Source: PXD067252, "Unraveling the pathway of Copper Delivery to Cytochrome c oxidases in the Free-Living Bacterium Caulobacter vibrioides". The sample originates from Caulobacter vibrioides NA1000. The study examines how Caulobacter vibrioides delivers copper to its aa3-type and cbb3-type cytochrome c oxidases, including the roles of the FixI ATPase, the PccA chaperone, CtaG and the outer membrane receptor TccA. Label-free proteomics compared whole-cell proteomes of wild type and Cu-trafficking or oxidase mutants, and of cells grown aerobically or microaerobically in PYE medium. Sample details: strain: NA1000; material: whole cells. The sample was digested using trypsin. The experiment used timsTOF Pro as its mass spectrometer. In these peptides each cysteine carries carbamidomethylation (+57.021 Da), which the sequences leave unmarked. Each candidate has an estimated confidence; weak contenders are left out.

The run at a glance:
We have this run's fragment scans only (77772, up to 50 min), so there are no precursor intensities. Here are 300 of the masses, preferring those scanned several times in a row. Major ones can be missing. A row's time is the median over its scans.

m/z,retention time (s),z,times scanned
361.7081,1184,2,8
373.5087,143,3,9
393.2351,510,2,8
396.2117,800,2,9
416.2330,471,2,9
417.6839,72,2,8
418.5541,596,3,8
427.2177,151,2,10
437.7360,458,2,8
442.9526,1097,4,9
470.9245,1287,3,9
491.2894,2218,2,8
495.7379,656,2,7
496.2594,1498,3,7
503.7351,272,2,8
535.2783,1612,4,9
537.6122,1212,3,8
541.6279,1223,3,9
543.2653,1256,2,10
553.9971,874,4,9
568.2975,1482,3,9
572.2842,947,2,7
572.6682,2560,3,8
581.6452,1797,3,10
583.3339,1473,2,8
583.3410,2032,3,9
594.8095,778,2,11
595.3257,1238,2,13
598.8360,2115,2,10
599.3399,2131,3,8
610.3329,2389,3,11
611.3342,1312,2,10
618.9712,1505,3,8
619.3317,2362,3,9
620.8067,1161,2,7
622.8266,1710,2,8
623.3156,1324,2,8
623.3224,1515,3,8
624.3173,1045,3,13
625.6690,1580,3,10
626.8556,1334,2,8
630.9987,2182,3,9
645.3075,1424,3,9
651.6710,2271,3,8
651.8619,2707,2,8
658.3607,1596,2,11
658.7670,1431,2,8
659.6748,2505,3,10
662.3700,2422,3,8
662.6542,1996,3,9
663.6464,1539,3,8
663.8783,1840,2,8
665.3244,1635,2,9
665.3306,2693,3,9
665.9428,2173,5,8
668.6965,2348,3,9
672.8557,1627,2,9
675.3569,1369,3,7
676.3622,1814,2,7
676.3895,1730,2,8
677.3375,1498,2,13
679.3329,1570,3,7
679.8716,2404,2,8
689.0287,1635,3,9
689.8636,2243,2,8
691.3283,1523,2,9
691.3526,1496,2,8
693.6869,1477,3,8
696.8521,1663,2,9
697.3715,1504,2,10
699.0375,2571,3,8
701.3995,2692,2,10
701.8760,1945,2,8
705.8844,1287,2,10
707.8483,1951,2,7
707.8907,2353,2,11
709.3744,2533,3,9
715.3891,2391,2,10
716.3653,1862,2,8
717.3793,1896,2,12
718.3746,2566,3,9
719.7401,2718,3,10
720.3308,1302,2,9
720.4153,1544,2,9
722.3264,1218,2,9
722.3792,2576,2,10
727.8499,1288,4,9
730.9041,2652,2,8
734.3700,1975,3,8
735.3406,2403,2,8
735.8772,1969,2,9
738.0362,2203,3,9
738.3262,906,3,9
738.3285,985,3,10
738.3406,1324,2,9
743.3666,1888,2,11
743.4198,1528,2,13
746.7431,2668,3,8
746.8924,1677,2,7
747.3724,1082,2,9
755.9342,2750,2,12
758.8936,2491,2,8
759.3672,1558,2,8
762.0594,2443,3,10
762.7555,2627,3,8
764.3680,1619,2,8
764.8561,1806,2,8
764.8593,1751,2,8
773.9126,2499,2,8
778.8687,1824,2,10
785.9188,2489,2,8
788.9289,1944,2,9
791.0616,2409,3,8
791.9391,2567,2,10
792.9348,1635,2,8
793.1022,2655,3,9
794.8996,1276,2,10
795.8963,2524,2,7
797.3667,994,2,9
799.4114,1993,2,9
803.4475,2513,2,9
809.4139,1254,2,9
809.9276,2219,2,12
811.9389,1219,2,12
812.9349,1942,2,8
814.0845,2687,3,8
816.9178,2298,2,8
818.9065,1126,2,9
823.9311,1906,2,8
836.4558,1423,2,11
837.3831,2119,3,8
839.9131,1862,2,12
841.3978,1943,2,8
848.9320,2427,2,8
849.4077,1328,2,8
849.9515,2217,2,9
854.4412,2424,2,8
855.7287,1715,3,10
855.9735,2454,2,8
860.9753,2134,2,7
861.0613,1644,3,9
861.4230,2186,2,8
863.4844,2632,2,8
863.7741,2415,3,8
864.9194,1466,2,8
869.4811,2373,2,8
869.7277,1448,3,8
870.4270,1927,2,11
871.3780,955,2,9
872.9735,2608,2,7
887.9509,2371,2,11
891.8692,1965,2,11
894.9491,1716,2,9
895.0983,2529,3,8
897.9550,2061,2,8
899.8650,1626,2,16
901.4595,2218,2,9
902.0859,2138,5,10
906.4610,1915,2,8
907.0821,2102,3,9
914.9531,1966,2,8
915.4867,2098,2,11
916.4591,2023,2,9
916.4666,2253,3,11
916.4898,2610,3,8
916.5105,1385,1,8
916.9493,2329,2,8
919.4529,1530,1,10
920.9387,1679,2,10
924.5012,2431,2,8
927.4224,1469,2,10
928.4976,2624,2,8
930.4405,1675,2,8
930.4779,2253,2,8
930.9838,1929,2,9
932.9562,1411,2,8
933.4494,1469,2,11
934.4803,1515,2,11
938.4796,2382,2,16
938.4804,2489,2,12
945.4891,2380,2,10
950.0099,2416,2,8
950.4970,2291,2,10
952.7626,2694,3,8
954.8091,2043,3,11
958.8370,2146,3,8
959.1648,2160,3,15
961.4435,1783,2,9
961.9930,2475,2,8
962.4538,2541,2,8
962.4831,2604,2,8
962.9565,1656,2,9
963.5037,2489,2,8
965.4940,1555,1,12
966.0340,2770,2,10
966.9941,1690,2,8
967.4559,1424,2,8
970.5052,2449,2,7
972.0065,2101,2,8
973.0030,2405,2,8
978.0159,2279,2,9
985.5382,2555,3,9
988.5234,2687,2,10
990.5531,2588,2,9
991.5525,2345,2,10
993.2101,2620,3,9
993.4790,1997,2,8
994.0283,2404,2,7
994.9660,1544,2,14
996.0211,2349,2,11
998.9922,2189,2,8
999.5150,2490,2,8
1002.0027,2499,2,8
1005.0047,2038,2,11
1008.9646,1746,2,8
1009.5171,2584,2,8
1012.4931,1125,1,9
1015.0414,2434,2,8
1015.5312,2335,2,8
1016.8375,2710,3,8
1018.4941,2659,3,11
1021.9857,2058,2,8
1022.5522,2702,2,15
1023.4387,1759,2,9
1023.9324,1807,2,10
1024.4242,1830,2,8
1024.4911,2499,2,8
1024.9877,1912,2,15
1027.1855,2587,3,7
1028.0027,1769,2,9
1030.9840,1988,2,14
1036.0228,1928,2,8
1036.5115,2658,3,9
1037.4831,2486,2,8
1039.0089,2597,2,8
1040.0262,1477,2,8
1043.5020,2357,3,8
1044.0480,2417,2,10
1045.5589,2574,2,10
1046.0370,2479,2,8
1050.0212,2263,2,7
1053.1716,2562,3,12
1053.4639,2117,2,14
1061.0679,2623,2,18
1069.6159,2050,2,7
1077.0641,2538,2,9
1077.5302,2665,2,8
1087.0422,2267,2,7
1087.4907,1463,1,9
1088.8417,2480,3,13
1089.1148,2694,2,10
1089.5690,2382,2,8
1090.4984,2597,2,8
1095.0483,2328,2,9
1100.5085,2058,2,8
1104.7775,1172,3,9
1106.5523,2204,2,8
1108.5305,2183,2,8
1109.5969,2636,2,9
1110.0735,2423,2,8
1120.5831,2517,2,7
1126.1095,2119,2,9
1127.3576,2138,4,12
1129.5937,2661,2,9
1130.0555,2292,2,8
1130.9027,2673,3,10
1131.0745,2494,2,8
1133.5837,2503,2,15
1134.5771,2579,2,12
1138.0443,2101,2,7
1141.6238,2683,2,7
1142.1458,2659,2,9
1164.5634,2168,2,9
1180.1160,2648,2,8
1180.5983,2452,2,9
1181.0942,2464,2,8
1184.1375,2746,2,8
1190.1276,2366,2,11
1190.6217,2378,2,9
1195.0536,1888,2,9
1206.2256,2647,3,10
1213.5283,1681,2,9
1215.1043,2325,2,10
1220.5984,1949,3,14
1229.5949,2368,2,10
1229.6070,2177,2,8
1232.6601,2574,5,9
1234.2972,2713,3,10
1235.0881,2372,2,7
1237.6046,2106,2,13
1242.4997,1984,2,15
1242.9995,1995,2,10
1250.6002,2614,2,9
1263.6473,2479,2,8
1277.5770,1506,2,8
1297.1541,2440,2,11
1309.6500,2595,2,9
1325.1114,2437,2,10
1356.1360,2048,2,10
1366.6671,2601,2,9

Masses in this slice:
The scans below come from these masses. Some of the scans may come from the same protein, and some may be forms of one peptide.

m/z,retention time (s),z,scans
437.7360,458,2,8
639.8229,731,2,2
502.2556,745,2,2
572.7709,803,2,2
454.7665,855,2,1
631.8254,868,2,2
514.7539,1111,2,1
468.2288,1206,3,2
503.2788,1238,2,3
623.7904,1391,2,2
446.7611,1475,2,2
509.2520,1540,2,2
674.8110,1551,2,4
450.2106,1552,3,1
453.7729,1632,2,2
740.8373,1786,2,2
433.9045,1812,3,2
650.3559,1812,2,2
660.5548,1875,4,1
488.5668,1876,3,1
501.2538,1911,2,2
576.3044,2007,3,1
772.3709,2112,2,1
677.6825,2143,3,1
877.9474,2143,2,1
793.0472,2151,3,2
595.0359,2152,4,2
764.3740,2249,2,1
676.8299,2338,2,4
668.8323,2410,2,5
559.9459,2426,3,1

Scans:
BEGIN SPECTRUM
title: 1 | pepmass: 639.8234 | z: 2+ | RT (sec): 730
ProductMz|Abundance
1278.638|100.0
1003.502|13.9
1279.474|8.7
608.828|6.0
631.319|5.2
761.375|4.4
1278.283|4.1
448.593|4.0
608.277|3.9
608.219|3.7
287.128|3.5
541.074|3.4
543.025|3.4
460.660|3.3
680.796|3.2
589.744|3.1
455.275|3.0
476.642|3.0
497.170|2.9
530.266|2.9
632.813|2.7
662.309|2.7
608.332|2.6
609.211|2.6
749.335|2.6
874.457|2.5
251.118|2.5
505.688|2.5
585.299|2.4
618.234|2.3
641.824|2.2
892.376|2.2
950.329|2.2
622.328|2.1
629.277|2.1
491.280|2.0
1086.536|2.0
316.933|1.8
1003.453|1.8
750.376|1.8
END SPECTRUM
Best hit: M[+15.9949]KEIVDRDEK
Confidence: fairly confident, 90%
Protein: Threonine--tRNA ligase (thrS, B8GZS7)
Explained peaks: 662.309: y5; 761.375: y6; 874.457: y7; 1003.502: b8; 530.266: y4-NH3; 631.319: precursor-NH3^2+; 1278.638: precursor

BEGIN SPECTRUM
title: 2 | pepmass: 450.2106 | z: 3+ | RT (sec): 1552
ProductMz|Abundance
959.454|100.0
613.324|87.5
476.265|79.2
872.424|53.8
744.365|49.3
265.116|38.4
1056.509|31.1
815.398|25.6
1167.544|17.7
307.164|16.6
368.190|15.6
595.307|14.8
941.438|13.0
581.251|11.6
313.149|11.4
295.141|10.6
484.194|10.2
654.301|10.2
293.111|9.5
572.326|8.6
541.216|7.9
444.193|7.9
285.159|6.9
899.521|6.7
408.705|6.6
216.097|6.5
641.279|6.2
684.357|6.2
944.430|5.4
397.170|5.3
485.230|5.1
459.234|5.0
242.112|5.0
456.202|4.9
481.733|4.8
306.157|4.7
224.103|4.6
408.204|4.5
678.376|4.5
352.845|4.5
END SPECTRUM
Best hit: YEPSGAMHGIMR
Confidence: confident, 99%
Protein: Threonine--tRNA ligase (thrS, B8GZS7)
Explained peaks: 306.157: y2; 476.265: y4; 613.324: y5; 307.164: y5^2+; 744.365: y6; 815.398: y7; 408.204: y7^2+; 872.424: y8; 959.454: y9; 1056.509: y10; 293.111: b2; 459.234: y4-NH3; 941.438: y9-H2O; 1167.544: y11-H2O; 265.116: a2; 216.097: SGA internal; 224.103: PSG-H2O internal; 242.112: PSG internal; 313.149: PSGA internal; 444.193: PSGAM internal; 581.251: PSGAMH internal

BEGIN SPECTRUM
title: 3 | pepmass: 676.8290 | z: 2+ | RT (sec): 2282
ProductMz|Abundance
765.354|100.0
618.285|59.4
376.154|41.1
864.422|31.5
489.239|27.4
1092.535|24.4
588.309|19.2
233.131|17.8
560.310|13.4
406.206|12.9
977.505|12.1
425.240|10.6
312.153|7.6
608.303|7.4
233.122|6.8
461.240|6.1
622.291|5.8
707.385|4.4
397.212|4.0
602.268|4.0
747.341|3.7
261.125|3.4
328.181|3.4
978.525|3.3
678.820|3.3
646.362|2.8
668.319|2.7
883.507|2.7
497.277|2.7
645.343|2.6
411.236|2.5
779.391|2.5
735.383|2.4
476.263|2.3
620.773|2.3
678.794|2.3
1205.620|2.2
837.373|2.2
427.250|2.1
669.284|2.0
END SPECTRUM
Best hit: M[+15.9949]IDLVFPDGSSR
Confidence: confident, 99%
Protein: Threonine--tRNA ligase (thrS, B8GZS7)
Explained peaks: 406.206: y4; 618.285: y6; 765.354: y7; 864.422: y8; 977.505: y9; 1092.535: y10; 1205.620: y11; 261.125: b2; 376.154: b3; 489.239: b4; 588.309: b5; 735.383: b6; 747.341: y7-H2O; 312.153: b3-CH4SO; 425.240: b4-CH4SO; 233.131: a2; 560.310: a5; 707.385: a6; 668.319: precursor-NH3^2+

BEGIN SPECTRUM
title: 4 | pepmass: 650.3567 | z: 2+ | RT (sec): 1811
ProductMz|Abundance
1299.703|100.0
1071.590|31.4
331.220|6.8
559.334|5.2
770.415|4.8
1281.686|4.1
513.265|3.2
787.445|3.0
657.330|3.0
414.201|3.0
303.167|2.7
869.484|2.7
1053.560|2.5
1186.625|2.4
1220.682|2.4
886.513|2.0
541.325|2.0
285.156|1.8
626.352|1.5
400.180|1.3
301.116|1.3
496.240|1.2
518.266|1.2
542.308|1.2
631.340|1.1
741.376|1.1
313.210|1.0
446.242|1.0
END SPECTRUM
Best hit: LDGQVLDLDRR
Confidence: confident, 99%
Protein: Threonine--tRNA ligase (thrS, B8GZS7)
Explained peaks: 331.220: y2; 446.242: y3; 559.334: y4; 787.445: y6; 886.513: y7; 1071.590: y9; 1186.625: y10; 414.201: b4; 513.265: b5; 626.352: b6; 741.376: b7; 313.210: y2-H2O; 541.325: y4-H2O; 542.308: y4-NH3; 657.330: y5-NH3; 770.415: y6-NH3; 869.484: y7-NH3; 1053.560: y9-H2O; 496.240: b5-NH3; 1299.703: precursor; 285.156: GQV internal; 301.116: DGQ internal; 400.180: DGQV internal

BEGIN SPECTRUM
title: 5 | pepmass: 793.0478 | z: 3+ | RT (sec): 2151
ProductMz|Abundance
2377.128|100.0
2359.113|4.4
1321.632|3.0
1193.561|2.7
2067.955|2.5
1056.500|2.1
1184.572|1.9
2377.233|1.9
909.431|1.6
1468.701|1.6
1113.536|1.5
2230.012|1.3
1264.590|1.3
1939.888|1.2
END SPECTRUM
Best hit: EVWDRNEAIAHFDGIGEQYK
Confidence: fairly confident, 90%
Protein: Threonine--tRNA ligase (thrS, B8GZS7)
Explained peaks: 909.431: y8; 1056.500: y9; 1193.561: y10; 1264.590: y11; 1113.536: b9; 1184.572: b10; 1321.632: b11; 1468.701: b12; 1939.888: b17; 2067.955: b18; 2377.128: precursor

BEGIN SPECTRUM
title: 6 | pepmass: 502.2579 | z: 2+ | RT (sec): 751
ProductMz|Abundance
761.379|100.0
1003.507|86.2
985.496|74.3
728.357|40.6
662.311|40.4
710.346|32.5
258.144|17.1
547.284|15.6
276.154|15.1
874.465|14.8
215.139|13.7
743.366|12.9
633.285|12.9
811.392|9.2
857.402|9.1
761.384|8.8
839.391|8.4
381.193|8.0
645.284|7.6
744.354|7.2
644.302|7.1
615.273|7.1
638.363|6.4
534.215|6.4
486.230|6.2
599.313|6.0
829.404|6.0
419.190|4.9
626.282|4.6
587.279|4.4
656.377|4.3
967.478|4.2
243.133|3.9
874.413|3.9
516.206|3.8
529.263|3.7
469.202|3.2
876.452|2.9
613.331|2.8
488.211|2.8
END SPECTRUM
Compared with scan 1, this peptide measures about 275.13 Da lighter. The peaks in common include scan 1's y5, y6 and y7. Moved by the same mass: that scan's b8 to 728.357 (b6 here).
Best hit: EIVDRDEK
Confidence: confident, 99%
Protein: Threonine--tRNA ligase (thrS, B8GZS7)
Explained peaks: 276.154: y2; 547.284: y4; 662.311: y5; 761.379: y6; 381.193: y6^2+; 874.465: y7; 243.133: b2; 613.331: b5; 728.357: b6; 857.402: b7; 258.144: y2-H2O; 644.302: y5-H2O; 645.284: y5-NH3; 743.366: y6-H2O; 744.354: y6-NH3; 710.346: b6-H2O; 839.391: b7-H2O; 215.139: a2; 829.404: a7; 1003.507: precursor; 486.230: VDRD internal; 516.206: DRDE internal

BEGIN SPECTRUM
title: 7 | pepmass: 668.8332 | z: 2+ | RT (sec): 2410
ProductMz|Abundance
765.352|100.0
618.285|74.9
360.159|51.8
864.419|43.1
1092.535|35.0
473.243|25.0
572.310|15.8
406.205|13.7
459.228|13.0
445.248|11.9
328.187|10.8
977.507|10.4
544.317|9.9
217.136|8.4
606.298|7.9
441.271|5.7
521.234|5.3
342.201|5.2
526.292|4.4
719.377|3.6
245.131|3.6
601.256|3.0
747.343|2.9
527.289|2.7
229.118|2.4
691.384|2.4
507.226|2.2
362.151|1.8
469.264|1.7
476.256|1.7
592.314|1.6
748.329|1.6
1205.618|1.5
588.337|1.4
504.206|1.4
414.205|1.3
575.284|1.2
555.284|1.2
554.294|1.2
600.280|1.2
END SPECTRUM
Compared with scan 3, the neutral mass is about 15.99 Da lighter. Recurring here: scan 3's y4, y6, y7, y8, y9, y10 and y11. Moved by the same mass: that scan's b2 to 245.131, b3 to 360.159, b4 to 473.243, b5 to 572.310, b6 to 719.377.
Best hit: MIDLVFPDGSSR
Confidence: confident, 99%
Protein: Threonine--tRNA ligase (thrS, B8GZS7)
Explained peaks: 406.205: y4; 521.234: y5; 618.285: y6; 765.352: y7; 864.419: y8; 977.507: y9; 1092.535: y10; 1205.618: y11; 245.131: b2; 360.159: b3; 473.243: b4; 572.310: b5; 719.377: b6; 504.206: y5-NH3; 600.280: y6-H2O; 601.256: y6-NH3; 747.343: y7-H2O; 748.329: y7-NH3; 554.294: b5-H2O; 217.136: a2; 445.248: a4; 544.317: a5; 691.384: a6; 229.118: ID internal; 328.187: DLV internal; 342.201: IDL internal; 441.271: IDLV internal

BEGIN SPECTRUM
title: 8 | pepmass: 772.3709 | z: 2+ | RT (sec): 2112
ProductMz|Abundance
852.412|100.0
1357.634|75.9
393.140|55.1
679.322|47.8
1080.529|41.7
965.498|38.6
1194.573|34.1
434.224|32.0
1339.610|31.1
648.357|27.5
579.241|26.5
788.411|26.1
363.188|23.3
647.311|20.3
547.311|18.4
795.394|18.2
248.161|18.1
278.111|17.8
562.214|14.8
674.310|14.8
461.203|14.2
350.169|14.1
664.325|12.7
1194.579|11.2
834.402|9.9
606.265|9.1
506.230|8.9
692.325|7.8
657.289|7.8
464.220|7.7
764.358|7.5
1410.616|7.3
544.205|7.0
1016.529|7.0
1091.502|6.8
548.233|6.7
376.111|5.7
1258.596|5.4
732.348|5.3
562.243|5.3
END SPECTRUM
Best hit: SVYNDLGM[+15.9949]TLADTK
Confidence: confident, 99%
Protein: Threonine--tRNA ligase (thrS, B8GZS7)
Explained peaks: 248.161: y2; 363.188: y3; 434.224: y4; 547.311: y5; 648.357: y6; 795.394: y7; 852.412: y8; 965.498: y9; 1080.529: y10; 1194.573: y11; 1357.634: y12; 679.322: y12^2+; 350.169: b3; 464.220: b4; 579.241: b5; 692.325: b6; 788.411: y8-CH4SO; 834.402: y8-H2O; 1016.529: y10-CH4SO; 1339.610: y12-H2O; 562.214: b5-NH3; 674.310: b6-H2O; 393.140: YND internal; 506.230: YNDL internal

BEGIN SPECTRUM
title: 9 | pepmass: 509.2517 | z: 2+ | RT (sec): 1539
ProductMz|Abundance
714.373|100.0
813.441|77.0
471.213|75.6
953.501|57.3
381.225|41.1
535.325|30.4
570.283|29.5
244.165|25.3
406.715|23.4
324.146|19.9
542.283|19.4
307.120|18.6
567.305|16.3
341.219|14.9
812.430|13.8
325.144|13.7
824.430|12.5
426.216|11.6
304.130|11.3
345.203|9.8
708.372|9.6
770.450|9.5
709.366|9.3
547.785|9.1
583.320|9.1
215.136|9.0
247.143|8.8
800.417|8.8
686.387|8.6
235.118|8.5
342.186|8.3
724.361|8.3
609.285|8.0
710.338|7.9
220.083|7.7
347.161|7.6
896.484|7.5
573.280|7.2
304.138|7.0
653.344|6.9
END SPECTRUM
Best hit: GM[+15.9949]VFWHPK
Confidence: confident, 99%
Protein: Threonine--tRNA ligase (thrS, B8GZS7)
Explained peaks: 244.165: y2; 381.225: y3; 567.305: y4; 714.373: y5; 813.441: y6; 304.130: b3; 896.484: y7-CH4SO; 573.280: b5-CH4SO; 710.338: b6-CH4SO; 471.213: FWH internal; 570.283: VFWH internal

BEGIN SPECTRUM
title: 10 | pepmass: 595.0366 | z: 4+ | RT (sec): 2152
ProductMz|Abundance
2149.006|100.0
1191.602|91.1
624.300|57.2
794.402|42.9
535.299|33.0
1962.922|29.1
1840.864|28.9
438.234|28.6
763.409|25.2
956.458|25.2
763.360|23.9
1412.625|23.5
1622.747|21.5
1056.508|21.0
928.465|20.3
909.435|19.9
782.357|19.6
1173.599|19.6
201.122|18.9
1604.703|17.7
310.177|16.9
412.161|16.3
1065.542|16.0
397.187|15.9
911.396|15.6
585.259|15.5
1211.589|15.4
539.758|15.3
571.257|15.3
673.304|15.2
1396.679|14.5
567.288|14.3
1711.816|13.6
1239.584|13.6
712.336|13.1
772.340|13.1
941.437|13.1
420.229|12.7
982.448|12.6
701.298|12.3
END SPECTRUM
Best hit: EVWDRNEAIAHFDGIGEQYK
Confidence: fairly confident, 90%
Protein: Threonine--tRNA ligase (thrS, B8GZS7)
Explained peaks: 310.177: y2; 438.234: y3; 567.288: y4; 624.300: y5; 794.402: y7; 909.435: y8; 1056.508: y9; 1962.922: y17; 2149.006: y18; 397.187: b3-H2O; 782.357: b6-H2O; 911.396: b7-H2O; 982.448: b8-H2O; 1622.747: b14-H2O; 201.122: a2

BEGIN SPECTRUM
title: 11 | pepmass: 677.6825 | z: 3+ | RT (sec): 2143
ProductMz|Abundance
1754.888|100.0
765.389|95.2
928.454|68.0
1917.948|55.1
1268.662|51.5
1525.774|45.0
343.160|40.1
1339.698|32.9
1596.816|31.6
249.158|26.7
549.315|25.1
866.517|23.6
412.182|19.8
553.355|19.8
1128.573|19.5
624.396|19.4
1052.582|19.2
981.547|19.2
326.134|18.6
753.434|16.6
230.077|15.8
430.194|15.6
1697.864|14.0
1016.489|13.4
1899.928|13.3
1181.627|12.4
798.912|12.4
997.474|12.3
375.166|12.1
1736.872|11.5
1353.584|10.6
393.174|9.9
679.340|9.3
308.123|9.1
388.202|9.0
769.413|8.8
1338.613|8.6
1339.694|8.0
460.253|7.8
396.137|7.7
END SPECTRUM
Best hit: IYGTAWASEADLEAHLKR
Confidence: confident, 99%
Protein: Threonine--tRNA ligase (thrS, B8GZS7)
Explained peaks: 553.355: y4; 624.396: y5; 753.434: y6; 866.517: y7; 981.547: y8; 1052.582: y9; 1181.627: y10; 1268.662: y11; 1339.698: y12; 1525.774: y13; 1596.816: y14; 798.912: y14^2+; 1697.864: y15; 1754.888: y16; 1917.948: y17; 1736.872: y16-H2O; 1899.928: y17-H2O; 249.158: a2

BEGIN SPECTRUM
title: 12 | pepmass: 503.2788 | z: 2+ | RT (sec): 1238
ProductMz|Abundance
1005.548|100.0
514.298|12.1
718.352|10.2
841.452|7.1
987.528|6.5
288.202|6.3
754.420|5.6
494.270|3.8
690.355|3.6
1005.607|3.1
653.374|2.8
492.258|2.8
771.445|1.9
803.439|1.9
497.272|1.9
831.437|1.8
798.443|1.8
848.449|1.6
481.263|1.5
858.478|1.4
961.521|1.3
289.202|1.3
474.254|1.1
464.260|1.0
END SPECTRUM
Best hit: FSTRPELR
Confidence: confident, 99%
Protein: Threonine--tRNA ligase (thrS, B8GZS7)
Explained peaks: 288.202: y2; 514.298: y4; 771.445: y6; 858.478: y7; 492.258: b4; 718.352: b6; 831.437: b7; 497.272: y4-NH3; 653.374: y5-NH3; 754.420: y6-NH3; 841.452: y7-NH3; 464.260: a4; 690.355: a6; 803.439: a7; 494.270: precursor-H2O^2+; 1005.548: precursor

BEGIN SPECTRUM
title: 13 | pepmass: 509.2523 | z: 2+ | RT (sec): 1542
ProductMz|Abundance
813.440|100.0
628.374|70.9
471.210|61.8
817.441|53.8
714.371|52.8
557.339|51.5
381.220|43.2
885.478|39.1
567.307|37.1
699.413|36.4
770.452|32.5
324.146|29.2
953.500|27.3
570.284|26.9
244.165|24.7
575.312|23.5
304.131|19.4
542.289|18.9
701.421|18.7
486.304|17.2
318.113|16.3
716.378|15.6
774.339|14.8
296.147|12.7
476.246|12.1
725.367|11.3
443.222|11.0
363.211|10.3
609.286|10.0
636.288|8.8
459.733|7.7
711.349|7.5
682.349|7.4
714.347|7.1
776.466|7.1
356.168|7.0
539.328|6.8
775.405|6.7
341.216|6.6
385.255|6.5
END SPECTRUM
Same precursor as scan 9 and at about the same time. The peaks in common include scan 9's b3, y2, y3, y4, y5 and y6.
Best hit: GM[+15.9949]VFWHPK
Confidence: confident, 99%
Protein: Threonine--tRNA ligase (thrS, B8GZS7)
Explained peaks: 244.165: y2; 381.220: y3; 567.307: y4; 714.371: y5; 813.440: y6; 304.131: b3; 774.339: b6; 363.211: y3-H2O; 471.210: FWH internal; 570.284: VFWH internal
Probably co-isolated: MDAAAATLPR, 2+, precursor 508.76. Ions: 318.113: b3; 385.255: y3; 486.304: y4; 557.339: y5; 628.374: y6; 699.413: y7; 770.452: y8; 885.478: y9

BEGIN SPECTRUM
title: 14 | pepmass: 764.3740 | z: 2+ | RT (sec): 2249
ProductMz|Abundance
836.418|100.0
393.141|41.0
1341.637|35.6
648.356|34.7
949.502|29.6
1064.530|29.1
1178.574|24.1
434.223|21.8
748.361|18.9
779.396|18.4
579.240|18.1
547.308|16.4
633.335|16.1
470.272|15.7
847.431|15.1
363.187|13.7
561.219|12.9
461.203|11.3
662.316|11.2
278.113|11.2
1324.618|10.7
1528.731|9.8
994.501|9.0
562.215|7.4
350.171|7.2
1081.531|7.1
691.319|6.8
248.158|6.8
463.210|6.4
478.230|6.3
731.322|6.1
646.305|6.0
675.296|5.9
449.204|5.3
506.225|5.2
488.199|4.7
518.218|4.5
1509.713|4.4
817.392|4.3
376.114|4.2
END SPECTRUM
Relative to scan 8, this peptide measures about 15.99 Da lighter. Recurring here: scan 8's b3, b5, y2, y3, y4, y5 and y6. Shifted by that mass: that scan's y7 to 779.396, y8 to 836.418, y9 to 949.502, y10 to 1064.530, y11 to 1178.574.
Best hit: SVYNDLGMTLADTK
Confidence: confident, 99%
Protein: Threonine--tRNA ligase (thrS, B8GZS7)
Explained peaks: 248.158: y2; 363.187: y3; 434.223: y4; 547.308: y5; 648.356: y6; 779.396: y7; 836.418: y8; 949.502: y9; 1064.530: y10; 1178.574: y11; 1341.637: y12; 350.171: b3; 579.240: b5; 1324.618: y12-NH3; 662.316: y12-H2O^2+; 562.215: b5-NH3; 675.296: b6-NH3; 278.113: YN internal; 393.141: YND internal; 506.225: YNDL internal
Probably co-isolated: LGYDSFVDYPTPR, 2+, precursor 765.37. Ions: 449.204: b4; 470.272: y4; 633.335: y5; 748.361: y6; 847.431: y7; 994.501: y8; 1081.531: y9

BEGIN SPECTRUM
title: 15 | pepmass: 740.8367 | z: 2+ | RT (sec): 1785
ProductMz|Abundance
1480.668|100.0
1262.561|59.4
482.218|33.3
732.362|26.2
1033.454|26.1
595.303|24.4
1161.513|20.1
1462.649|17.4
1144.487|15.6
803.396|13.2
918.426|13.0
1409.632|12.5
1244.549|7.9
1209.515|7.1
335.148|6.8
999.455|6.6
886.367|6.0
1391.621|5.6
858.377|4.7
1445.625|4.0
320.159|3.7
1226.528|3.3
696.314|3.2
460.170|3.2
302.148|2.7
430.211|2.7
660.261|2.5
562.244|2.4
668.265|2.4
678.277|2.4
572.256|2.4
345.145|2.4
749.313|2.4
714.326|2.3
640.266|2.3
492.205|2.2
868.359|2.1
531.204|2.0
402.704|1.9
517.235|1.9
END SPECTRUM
Best hit: AFTQDDAHIFCR
Confidence: confident, 99%
Protein: Threonine--tRNA ligase (thrS, B8GZS7)
Explained peaks: 335.148: y2; 482.218: y3; 595.303: y4; 732.362: y5; 803.396: y6; 918.426: y7; 1033.454: y8; 517.235: y8^2+; 1161.513: y9; 1262.561: y10; 1409.632: y11; 320.159: b3; 678.277: b6; 749.313: b7; 886.367: b8; 999.455: b9; 1144.487: y9-NH3; 572.256: y9-H2O^2+; 1244.549: y10-H2O; 1391.621: y11-H2O; 696.314: y11-H2O^2+; 302.148: b3-H2O; 430.211: b4-H2O; 660.261: b6-H2O; 868.359: b8-H2O; 858.377: a8; 1480.668: precursor; 460.170: TQDD internal

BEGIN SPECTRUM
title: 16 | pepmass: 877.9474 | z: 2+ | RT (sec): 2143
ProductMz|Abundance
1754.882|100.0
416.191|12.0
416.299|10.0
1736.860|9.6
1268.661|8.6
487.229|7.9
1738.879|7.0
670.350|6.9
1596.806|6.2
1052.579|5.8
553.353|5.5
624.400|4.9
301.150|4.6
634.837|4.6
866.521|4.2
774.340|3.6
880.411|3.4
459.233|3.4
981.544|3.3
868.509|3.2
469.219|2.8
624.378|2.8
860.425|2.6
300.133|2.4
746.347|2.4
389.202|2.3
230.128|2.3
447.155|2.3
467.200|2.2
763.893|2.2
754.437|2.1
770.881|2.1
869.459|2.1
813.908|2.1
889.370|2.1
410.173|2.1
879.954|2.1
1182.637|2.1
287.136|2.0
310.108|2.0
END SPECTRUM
Against scan 11, the neutral mass is about 276.15 Da lighter. Shared peaks include scan 11's y4, y5, y7, y8, y9, y11 and y14.
Best hit: GTAWASEADLEAHLKR
Confidence: confident, 99%
Protein: Threonine--tRNA ligase (thrS, B8GZS7)
Explained peaks: 416.299: y3; 553.353: y4; 624.400: y5; 866.521: y7; 981.544: y8; 1052.579: y9; 1268.661: y11; 634.837: y11^2+; 670.350: y12^2+; 1596.806: y14; 416.191: b4; 487.229: b5; 774.340: b8; 889.370: b9; 469.219: b5-H2O; 459.233: a5; 746.347: a8; 1754.882: precursor

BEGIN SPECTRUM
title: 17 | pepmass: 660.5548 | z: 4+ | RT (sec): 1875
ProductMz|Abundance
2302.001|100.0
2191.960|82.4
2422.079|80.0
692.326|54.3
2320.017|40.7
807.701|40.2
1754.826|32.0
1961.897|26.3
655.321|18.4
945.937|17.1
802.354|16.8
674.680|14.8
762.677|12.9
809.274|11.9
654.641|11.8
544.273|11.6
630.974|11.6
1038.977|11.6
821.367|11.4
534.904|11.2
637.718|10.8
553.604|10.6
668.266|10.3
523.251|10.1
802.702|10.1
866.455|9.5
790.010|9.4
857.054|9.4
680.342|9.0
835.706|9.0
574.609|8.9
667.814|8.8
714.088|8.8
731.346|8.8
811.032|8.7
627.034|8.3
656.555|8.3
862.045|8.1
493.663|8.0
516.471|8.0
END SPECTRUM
Relative to scan 15, this peptide measures about 1158.53 Da heavier. Shifted by that mass: scan 15's y6 to 1961.897 (y16 here), y8 to 2191.960 (y18 here), y9 to 2320.017 (y19 here).
Best hit: AFTQDDAHIFCREEQVTEESAR
Confidence: fairly confident, 90%
Protein: Threonine--tRNA ligase (thrS, B8GZS7)
Explained peaks: 692.326: y6; 945.937: y15^2+; 630.974: y15^3+; 1961.897: y16; 654.641: y16^3+; 1038.977: y17^2+; 2191.960: y18; 2320.017: y19; 807.701: y20^3+; 2302.001: y19-H2O

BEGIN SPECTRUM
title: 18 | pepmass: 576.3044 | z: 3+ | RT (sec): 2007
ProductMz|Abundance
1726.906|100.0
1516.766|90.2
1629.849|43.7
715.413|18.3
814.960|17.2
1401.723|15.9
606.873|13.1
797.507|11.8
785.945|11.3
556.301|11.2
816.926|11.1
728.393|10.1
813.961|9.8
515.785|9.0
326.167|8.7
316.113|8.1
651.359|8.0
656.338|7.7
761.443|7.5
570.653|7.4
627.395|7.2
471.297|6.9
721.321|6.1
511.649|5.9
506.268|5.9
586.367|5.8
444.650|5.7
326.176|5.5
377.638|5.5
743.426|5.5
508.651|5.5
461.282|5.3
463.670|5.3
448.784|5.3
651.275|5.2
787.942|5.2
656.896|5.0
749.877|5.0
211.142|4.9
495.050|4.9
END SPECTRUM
Best hit: PLDTAAEDRDLILER
Confidence: tentative, 60%
Protein: Hydrophobic ligand-binding SRPBCC domain protein (CCNA_03173, A0A0H3CE50), if the peptide is right
Explained peaks: 1401.723: y12; 1516.766: y13; 1629.849: y14; 211.142: b2; 326.167: b3; 749.877: y13-H2O^2+; 316.113: AED internal

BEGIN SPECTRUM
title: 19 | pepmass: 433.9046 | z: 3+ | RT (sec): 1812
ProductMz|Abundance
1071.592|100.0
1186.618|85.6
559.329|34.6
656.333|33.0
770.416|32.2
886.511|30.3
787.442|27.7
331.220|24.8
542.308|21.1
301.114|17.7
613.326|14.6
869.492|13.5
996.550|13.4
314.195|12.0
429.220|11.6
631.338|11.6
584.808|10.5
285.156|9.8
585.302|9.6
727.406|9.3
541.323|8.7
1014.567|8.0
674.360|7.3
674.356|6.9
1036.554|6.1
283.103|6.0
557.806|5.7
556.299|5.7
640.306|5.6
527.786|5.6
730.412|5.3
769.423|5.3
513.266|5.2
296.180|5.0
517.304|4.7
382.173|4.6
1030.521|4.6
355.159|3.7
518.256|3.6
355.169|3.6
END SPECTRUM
The same neutral mass as scan 4, at another charge and at about the same time. Recurring here: scan 4's b5, y2, y4, y6, y7, y9 and y10.
Best hit: LDGQVLDLDRR
Confidence: confident, 99%
Protein: Threonine--tRNA ligase (thrS, B8GZS7)
Explained peaks: 331.220: y2; 559.329: y4; 674.356: y5; 787.442: y6; 886.511: y7; 1014.567: y8; 1071.592: y9; 1186.618: y10; 513.266: b5; 314.195: y2-NH3; 429.220: y3-NH3; 541.323: y4-H2O; 542.308: y4-NH3; 769.423: y6-H2O; 770.416: y6-NH3; 869.492: y7-NH3; 996.550: y8-H2O; 527.786: y9-NH3^2+; 584.808: y10-H2O^2+; 585.302: y10-NH3^2+; 285.156: GQV internal; 301.114: DGQ internal

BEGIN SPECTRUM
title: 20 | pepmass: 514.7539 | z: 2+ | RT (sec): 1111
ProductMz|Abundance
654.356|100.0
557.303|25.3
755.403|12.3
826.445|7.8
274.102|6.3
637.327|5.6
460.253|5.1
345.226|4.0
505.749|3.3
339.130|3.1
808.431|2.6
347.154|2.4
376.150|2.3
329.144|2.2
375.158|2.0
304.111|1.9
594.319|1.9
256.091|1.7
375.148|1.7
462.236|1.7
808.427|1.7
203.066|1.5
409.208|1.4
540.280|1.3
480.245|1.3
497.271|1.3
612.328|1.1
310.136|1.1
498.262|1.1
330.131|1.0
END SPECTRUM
Best hit: SDATPPDVAR
Confidence: confident, 99%
Protein: Threonine--tRNA ligase (thrS, B8GZS7)
Explained peaks: 345.226: y3; 460.253: y4; 557.303: y5; 654.356: y6; 755.403: y7; 826.445: y8; 203.066: b2; 274.102: b3; 375.148: b4; 540.280: y5-NH3; 637.327: y6-NH3; 808.431: y8-H2O; 462.236: y9-H2O^2+; 256.091: b3-H2O; 347.154: a4; 505.749: precursor-H2O^2+; 409.208: PPDV internal; 480.245: PPDVA internal

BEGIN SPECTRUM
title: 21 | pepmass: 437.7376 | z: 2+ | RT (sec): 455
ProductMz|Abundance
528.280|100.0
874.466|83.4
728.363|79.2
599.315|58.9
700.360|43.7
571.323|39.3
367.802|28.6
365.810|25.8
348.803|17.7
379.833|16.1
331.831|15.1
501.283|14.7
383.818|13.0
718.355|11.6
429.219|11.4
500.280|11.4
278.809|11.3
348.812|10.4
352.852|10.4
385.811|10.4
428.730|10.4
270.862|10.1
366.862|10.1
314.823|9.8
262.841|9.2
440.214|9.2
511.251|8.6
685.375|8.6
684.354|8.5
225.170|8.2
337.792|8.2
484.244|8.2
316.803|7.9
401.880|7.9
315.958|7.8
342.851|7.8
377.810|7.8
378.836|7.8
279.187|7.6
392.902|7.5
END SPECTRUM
Best hit: RIEEAEK
Confidence: leaning, 80%
Competing matches: LREEAEK [doubtful, 5%]
The fragments do not clearly separate these candidates.
Protein: Threonine--tRNA ligase (thrS, B8GZS7), if the peptide is right
Explained peaks, assuming the first: 718.355: y6; 528.280: b4; 599.315: b5; 728.363: b6; 700.360: y6-H2O; 511.251: b4-NH3; 500.280: a4; 571.323: a5; 428.730: precursor-H2O^2+; 429.219: precursor-NH3^2+; 874.466: precursor

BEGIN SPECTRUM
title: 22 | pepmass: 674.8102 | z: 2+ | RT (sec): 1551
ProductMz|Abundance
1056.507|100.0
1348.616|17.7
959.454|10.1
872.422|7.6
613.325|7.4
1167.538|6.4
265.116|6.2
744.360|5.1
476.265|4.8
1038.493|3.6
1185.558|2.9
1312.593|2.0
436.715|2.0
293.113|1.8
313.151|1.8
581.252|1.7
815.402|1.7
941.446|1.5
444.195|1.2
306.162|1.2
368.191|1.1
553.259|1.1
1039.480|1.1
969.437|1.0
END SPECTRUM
Same neutral mass as scan 2, in a different charge state and at about the same time. The peaks in common include that scan's y2, y4, y5, y6, y7, y8, y9 and y10.
Best hit: YEPSGAMHGIMR
Confidence: confident, 99%
Protein: Threonine--tRNA ligase (thrS, B8GZS7)
Explained peaks: 306.162: y2; 476.265: y4; 613.325: y5; 744.360: y6; 815.402: y7; 872.422: y8; 436.715: y8^2+; 959.454: y9; 1056.507: y10; 1185.558: y11; 293.113: b2; 941.446: y9-H2O; 1038.493: y10-H2O; 1039.480: y10-NH3; 1167.538: y11-H2O; 265.116: a2; 1348.616: precursor; 313.151: PSGA internal; 581.252: PSGAMH internal

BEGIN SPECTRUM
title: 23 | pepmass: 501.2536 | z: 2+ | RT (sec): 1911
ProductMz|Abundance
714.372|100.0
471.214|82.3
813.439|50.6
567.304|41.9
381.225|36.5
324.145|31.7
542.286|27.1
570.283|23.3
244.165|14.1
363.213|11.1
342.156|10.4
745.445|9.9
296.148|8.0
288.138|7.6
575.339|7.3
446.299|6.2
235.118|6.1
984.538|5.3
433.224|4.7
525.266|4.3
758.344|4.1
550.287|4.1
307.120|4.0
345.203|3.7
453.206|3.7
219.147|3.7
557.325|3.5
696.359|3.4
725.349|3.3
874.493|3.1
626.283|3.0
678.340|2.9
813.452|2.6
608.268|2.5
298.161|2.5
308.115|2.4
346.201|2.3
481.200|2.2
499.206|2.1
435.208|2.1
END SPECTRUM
Relative to scan 9, the neutral mass is about 16.00 Da lighter. The peaks in common include that scan's y2, y3, y4, y5 and y6. Shifted by that mass: scan 9's b3 to 288.138.
Best hit: GMVFWHPK
Confidence: confident, 99%
Protein: Threonine--tRNA ligase (thrS, B8GZS7)
Explained peaks: 244.165: y2; 381.225: y3; 567.304: y4; 714.372: y5; 813.439: y6; 288.138: b3; 435.208: b4; 758.344: b6; 363.213: y3-H2O; 235.118: HP internal; 296.148: WH-CO internal; 324.145: WH internal; 433.224: VFW internal; 471.214: FWH internal; 570.283: VFWH internal

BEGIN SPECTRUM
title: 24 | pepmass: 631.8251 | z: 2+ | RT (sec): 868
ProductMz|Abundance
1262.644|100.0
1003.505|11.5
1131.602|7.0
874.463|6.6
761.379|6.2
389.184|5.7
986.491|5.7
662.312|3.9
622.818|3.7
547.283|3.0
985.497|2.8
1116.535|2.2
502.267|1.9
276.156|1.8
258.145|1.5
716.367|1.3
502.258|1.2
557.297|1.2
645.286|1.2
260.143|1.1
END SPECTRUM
Relative to scan 1, this peptide measures about 16.00 Da lighter. Shared peaks include that scan's y5, y6 and y7.
Best hit: MKEIVDRDEK
Confidence: confident, 99%
Protein: Threonine--tRNA ligase (thrS, B8GZS7)
Explained peaks: 276.156: y2; 547.283: y4; 662.312: y5; 761.379: y6; 874.463: y7; 1003.505: y8; 502.258: y8^2+; 1131.602: y9; 260.143: b2; 389.184: b3; 502.267: b4; 716.367: b6; 1116.535: b9; 258.145: y2-H2O; 645.286: y5-NH3; 985.497: y8-H2O; 557.297: y9-H2O^2+; 622.818: precursor-H2O^2+; 1262.644: precursor

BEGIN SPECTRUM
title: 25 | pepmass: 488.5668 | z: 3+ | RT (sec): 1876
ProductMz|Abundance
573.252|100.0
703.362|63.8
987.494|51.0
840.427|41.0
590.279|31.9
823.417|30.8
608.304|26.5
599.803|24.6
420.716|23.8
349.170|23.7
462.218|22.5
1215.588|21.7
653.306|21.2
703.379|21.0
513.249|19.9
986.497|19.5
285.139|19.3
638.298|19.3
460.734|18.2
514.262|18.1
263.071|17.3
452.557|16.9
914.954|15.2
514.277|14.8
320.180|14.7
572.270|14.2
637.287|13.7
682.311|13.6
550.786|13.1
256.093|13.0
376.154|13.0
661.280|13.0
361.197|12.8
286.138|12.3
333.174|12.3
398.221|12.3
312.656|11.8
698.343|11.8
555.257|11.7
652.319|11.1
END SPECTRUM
Best hit: TM[+15.9949]DLFHIQEEGK
Confidence: confident, 99%
Protein: Threonine--tRNA ligase (thrS, B8GZS7)
Explained peaks: 333.174: y3; 462.218: y4; 590.279: y5; 703.362: y6; 840.427: y7; 420.716: y7^2+; 987.494: y8; 550.786: y9^2+; 1215.588: y10; 608.304: y10^2+; 572.270: y5-H2O; 573.252: y5-NH3; 263.071: M[+15.9949]D internal; 376.154: M[+15.9949]DL internal; 398.221: LFH internal; 513.249: DLFH internal

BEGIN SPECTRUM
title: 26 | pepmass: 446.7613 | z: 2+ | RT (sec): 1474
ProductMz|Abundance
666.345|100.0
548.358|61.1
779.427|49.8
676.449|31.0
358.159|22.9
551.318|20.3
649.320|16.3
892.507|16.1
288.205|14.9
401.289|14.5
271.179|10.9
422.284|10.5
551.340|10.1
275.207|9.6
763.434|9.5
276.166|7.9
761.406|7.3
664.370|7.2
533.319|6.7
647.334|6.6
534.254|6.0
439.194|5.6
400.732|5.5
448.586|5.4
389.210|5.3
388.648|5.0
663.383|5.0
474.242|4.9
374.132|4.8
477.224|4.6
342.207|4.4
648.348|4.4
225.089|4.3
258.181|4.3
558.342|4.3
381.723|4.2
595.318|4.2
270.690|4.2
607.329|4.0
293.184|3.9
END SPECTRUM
Best hit: LLDEFKK
Confidence: confident, 99%
Protein: NYN domain protein (CCNA_01619, A0A0H3C8E5)
Explained peaks: 275.207: y2; 551.318: y4; 276.166: y4^2+; 666.345: y5; 779.427: y6; 342.207: b3; 258.181: y2-NH3; 649.320: y5-NH3; 892.507: precursor; 358.159: LDE internal

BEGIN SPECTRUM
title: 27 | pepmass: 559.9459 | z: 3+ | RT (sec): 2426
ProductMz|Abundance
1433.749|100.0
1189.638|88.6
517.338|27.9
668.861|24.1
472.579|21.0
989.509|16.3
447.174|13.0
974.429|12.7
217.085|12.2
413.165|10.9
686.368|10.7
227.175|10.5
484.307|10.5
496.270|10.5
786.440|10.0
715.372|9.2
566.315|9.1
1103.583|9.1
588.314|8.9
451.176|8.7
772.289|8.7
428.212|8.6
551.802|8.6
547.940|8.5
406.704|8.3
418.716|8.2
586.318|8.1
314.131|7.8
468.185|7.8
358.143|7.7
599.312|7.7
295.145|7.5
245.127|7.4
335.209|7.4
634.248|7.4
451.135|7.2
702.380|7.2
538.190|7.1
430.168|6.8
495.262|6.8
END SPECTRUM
Best hit: DEPFSLDDLEKIEK
Confidence: fairly confident, 90%
Protein: Threonine--tRNA ligase (thrS, B8GZS7)
Explained peaks: 517.338: y4; 989.509: y8; 495.262: y8^2+; 551.802: y9^2+; 1189.638: y10; 668.861: y11^2+; 1433.749: y12; 586.318: y10-H2O^2+; 217.085: a2; 314.131: a3; 245.127: PF internal

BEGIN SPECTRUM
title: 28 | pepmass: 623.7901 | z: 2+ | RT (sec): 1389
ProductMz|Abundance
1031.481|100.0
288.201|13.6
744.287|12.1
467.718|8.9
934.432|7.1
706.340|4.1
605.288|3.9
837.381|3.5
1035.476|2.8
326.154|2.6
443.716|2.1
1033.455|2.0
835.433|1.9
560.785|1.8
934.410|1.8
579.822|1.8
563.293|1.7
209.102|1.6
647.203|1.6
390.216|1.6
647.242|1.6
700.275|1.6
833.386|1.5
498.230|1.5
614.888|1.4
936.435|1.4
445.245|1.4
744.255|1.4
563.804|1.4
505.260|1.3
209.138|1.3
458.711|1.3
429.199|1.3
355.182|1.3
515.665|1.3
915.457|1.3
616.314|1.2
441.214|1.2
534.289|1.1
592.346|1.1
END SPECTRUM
Best hit: SQPPMTSDDLR
Confidence: confident, 99%
Protein: NYN domain protein (CCNA_01619, A0A0H3C8E5)
Explained peaks: 288.201: y2; 605.288: y5; 706.340: y6; 837.381: y7; 934.432: y8; 467.718: y8^2+; 1031.481: y9; 458.711: y8-H2O^2+; 326.154: PPM internal

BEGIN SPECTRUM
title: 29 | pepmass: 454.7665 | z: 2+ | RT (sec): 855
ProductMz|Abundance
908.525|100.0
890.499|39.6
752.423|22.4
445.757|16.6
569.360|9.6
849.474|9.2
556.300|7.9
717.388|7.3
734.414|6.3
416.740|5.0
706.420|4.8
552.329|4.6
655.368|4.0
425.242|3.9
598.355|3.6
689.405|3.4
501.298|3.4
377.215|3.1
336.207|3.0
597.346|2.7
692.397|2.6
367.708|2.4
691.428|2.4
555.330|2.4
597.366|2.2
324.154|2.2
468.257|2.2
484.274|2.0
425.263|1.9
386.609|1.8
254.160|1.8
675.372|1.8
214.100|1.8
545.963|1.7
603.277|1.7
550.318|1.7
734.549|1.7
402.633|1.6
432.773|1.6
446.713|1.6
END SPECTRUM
Best hit: RPVMLHR
Confidence: confident, 99%
Protein: Threonine--tRNA ligase (thrS, B8GZS7)
Explained peaks: 425.263: y3; 556.300: y4; 655.368: y5; 752.423: y6; 254.160: b2; 484.274: b4; 597.346: b5; 734.414: b6; 367.708: b6^2+; 336.207: b3-NH3; 717.388: b6-NH3; 569.360: a5; 706.420: a6; 445.757: precursor-H2O^2+; 908.525: precursor

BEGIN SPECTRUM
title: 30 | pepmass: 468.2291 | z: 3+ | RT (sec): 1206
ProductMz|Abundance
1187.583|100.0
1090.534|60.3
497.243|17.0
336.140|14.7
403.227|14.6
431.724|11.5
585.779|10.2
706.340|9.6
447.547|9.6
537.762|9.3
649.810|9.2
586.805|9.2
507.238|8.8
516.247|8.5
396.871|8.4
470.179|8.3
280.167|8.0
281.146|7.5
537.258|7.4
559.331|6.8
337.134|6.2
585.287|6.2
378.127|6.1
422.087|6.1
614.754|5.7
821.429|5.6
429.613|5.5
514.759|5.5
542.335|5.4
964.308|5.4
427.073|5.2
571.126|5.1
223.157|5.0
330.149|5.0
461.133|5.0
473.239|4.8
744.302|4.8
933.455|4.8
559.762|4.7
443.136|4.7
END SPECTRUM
Best hit: SQPPMTSDDLRR
Confidence: fairly confident, 90%
Protein: NYN domain protein (CCNA_01619, A0A0H3C8E5)
Explained peaks: 559.331: y4; 280.167: y4^2+; 431.724: y7^2+; 497.243: y8^2+; 1090.534: y9; 1187.583: y10; 537.258: y9-NH3^2+; 585.287: y10-H2O^2+; 585.779: y10-NH3^2+; 649.810: y11-NH3^2+; 330.149: PMT internal; 537.762: y9-NH3^2+ isotope

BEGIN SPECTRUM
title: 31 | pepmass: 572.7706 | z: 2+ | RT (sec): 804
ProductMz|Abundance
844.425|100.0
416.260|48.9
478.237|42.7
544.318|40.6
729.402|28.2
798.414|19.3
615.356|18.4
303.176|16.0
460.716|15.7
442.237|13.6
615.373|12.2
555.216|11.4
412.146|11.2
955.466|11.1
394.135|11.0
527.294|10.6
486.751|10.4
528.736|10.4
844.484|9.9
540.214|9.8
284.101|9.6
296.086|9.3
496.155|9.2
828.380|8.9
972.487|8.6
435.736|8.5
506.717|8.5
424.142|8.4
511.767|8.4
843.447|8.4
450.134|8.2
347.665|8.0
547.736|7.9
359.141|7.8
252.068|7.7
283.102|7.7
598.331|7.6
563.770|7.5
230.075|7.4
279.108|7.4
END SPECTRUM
Best hit: GDQN[+0.9840]NAQLQR
Confidence: fairly confident, 95%
Protein: Threonine--tRNA ligase (thrS, B8GZS7)
Explained peaks: 303.176: y2; 416.260: y3; 544.318: y4; 615.356: y5; 729.402: y6; 844.425: y7; 972.487: y8; 486.751: y8^2+; 527.294: y4-NH3; 598.331: y5-NH3; 955.466: y8-NH3; 478.237: y8-NH3^2+; 283.102: b3-H2O; 563.770: precursor-H2O^2+; 230.075: N[+0.9840]N internal

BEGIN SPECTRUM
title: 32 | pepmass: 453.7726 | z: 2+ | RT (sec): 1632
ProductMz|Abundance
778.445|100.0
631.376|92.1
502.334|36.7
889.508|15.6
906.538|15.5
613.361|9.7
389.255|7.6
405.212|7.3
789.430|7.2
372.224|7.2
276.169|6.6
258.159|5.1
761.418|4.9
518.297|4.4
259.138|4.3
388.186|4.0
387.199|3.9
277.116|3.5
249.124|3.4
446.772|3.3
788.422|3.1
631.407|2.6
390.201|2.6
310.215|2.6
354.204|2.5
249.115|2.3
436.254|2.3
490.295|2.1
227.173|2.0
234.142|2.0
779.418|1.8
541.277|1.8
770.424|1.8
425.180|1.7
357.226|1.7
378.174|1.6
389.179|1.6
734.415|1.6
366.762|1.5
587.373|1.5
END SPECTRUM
Best hit: KFEILTR
Confidence: confident, 99%
Protein: Threonine--tRNA ligase (thrS, B8GZS7)
Explained peaks: 389.255: y3; 502.334: y4; 778.445: y6; 276.169: b2; 405.212: b3; 518.297: b4; 631.376: b5; 259.138: y2-NH3; 372.224: y3-NH3; 761.418: y6-NH3; 258.159: b2-H2O; 387.199: b3-H2O; 388.186: b3-NH3; 906.538: precursor; 227.173: IL internal; 249.124: FE-CO internal; 277.116: FE internal; 390.201: FEI internal

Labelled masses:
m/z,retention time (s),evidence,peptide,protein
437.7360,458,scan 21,RIEEAEK (uncertain),"thrS, if the peptide is right"
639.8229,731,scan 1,M[+15.9949]KEIVDRDEK,thrS
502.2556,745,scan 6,EIVDRDEK,thrS
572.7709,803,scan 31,GDQN[+0.9840]NAQLQR,thrS
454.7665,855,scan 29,RPVMLHR,thrS
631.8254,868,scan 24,MKEIVDRDEK,thrS
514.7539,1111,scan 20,SDATPPDVAR,thrS
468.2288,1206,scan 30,SQPPMTSDDLRR,NYN domain protein (A0A0H3C8E5)
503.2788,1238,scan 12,FSTRPELR,thrS
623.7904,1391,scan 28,SQPPMTSDDLR,NYN domain protein (A0A0H3C8E5)
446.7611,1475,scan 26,LLDEFKK,NYN domain protein (A0A0H3C8E5)
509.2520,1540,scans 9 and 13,GM[+15.9949]VFWHPK,thrS
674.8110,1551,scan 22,YEPSGAMHGIMR,thrS
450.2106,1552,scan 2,YEPSGAMHGIMR,thrS
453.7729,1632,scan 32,KFEILTR,thrS
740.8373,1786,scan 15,AFTQDDAHIFCR,thrS
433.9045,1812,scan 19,LDGQVLDLDRR,thrS
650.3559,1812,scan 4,LDGQVLDLDRR,thrS
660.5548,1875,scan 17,AFTQDDAHIFCREEQVTEESAR,thrS
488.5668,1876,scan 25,TM[+15.9949]DLFHIQEEGK,thrS
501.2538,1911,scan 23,GMVFWHPK,thrS
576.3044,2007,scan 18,PLDTAAEDRDLILER (uncertain),"Hydrophobic ligand-binding SRPBCC domain protein (A0A0H3CE50), if the peptide is right"
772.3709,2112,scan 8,SVYNDLGM[+15.9949]TLADTK,thrS
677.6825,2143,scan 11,IYGTAWASEADLEAHLKR,thrS
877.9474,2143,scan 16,GTAWASEADLEAHLKR,thrS
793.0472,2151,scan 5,EVWDRNEAIAHFDGIGEQYK,thrS
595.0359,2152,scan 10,EVWDRNEAIAHFDGIGEQYK,thrS
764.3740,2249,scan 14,SVYNDLGMTLADTK,thrS
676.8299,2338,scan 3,M[+15.9949]IDLVFPDGSSR,thrS
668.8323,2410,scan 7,MIDLVFPDGSSR,thrS
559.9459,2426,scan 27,DEPFSLDDLEKIEK,thrS

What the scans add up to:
- Scans 1, 2, 3, 4, 5, 6, 7, 8, 9, 10, 11, 12, 13, 14, 15, 16, 17, 19, 20, 22, 23, 24, 25, 27, 29, 31 and 32: 19 peptides of Threonine--tRNA ligase (thrS, B8GZS7). These scans cover residues 1-12, 40-50, 61-67, 114-127, 129-138, 142-161, 213-240, 255-274, 370-381, 384-405, 412-433, 512-518 and 636-645 of its 655 residues. Scan 21 may belong here too.
- Scans 26, 28 and 30: 3 peptides of NYN domain protein (CCNA_01619, A0A0H3C8E5). These scans cover residues 34-40 and 146-157 of its 198 residues.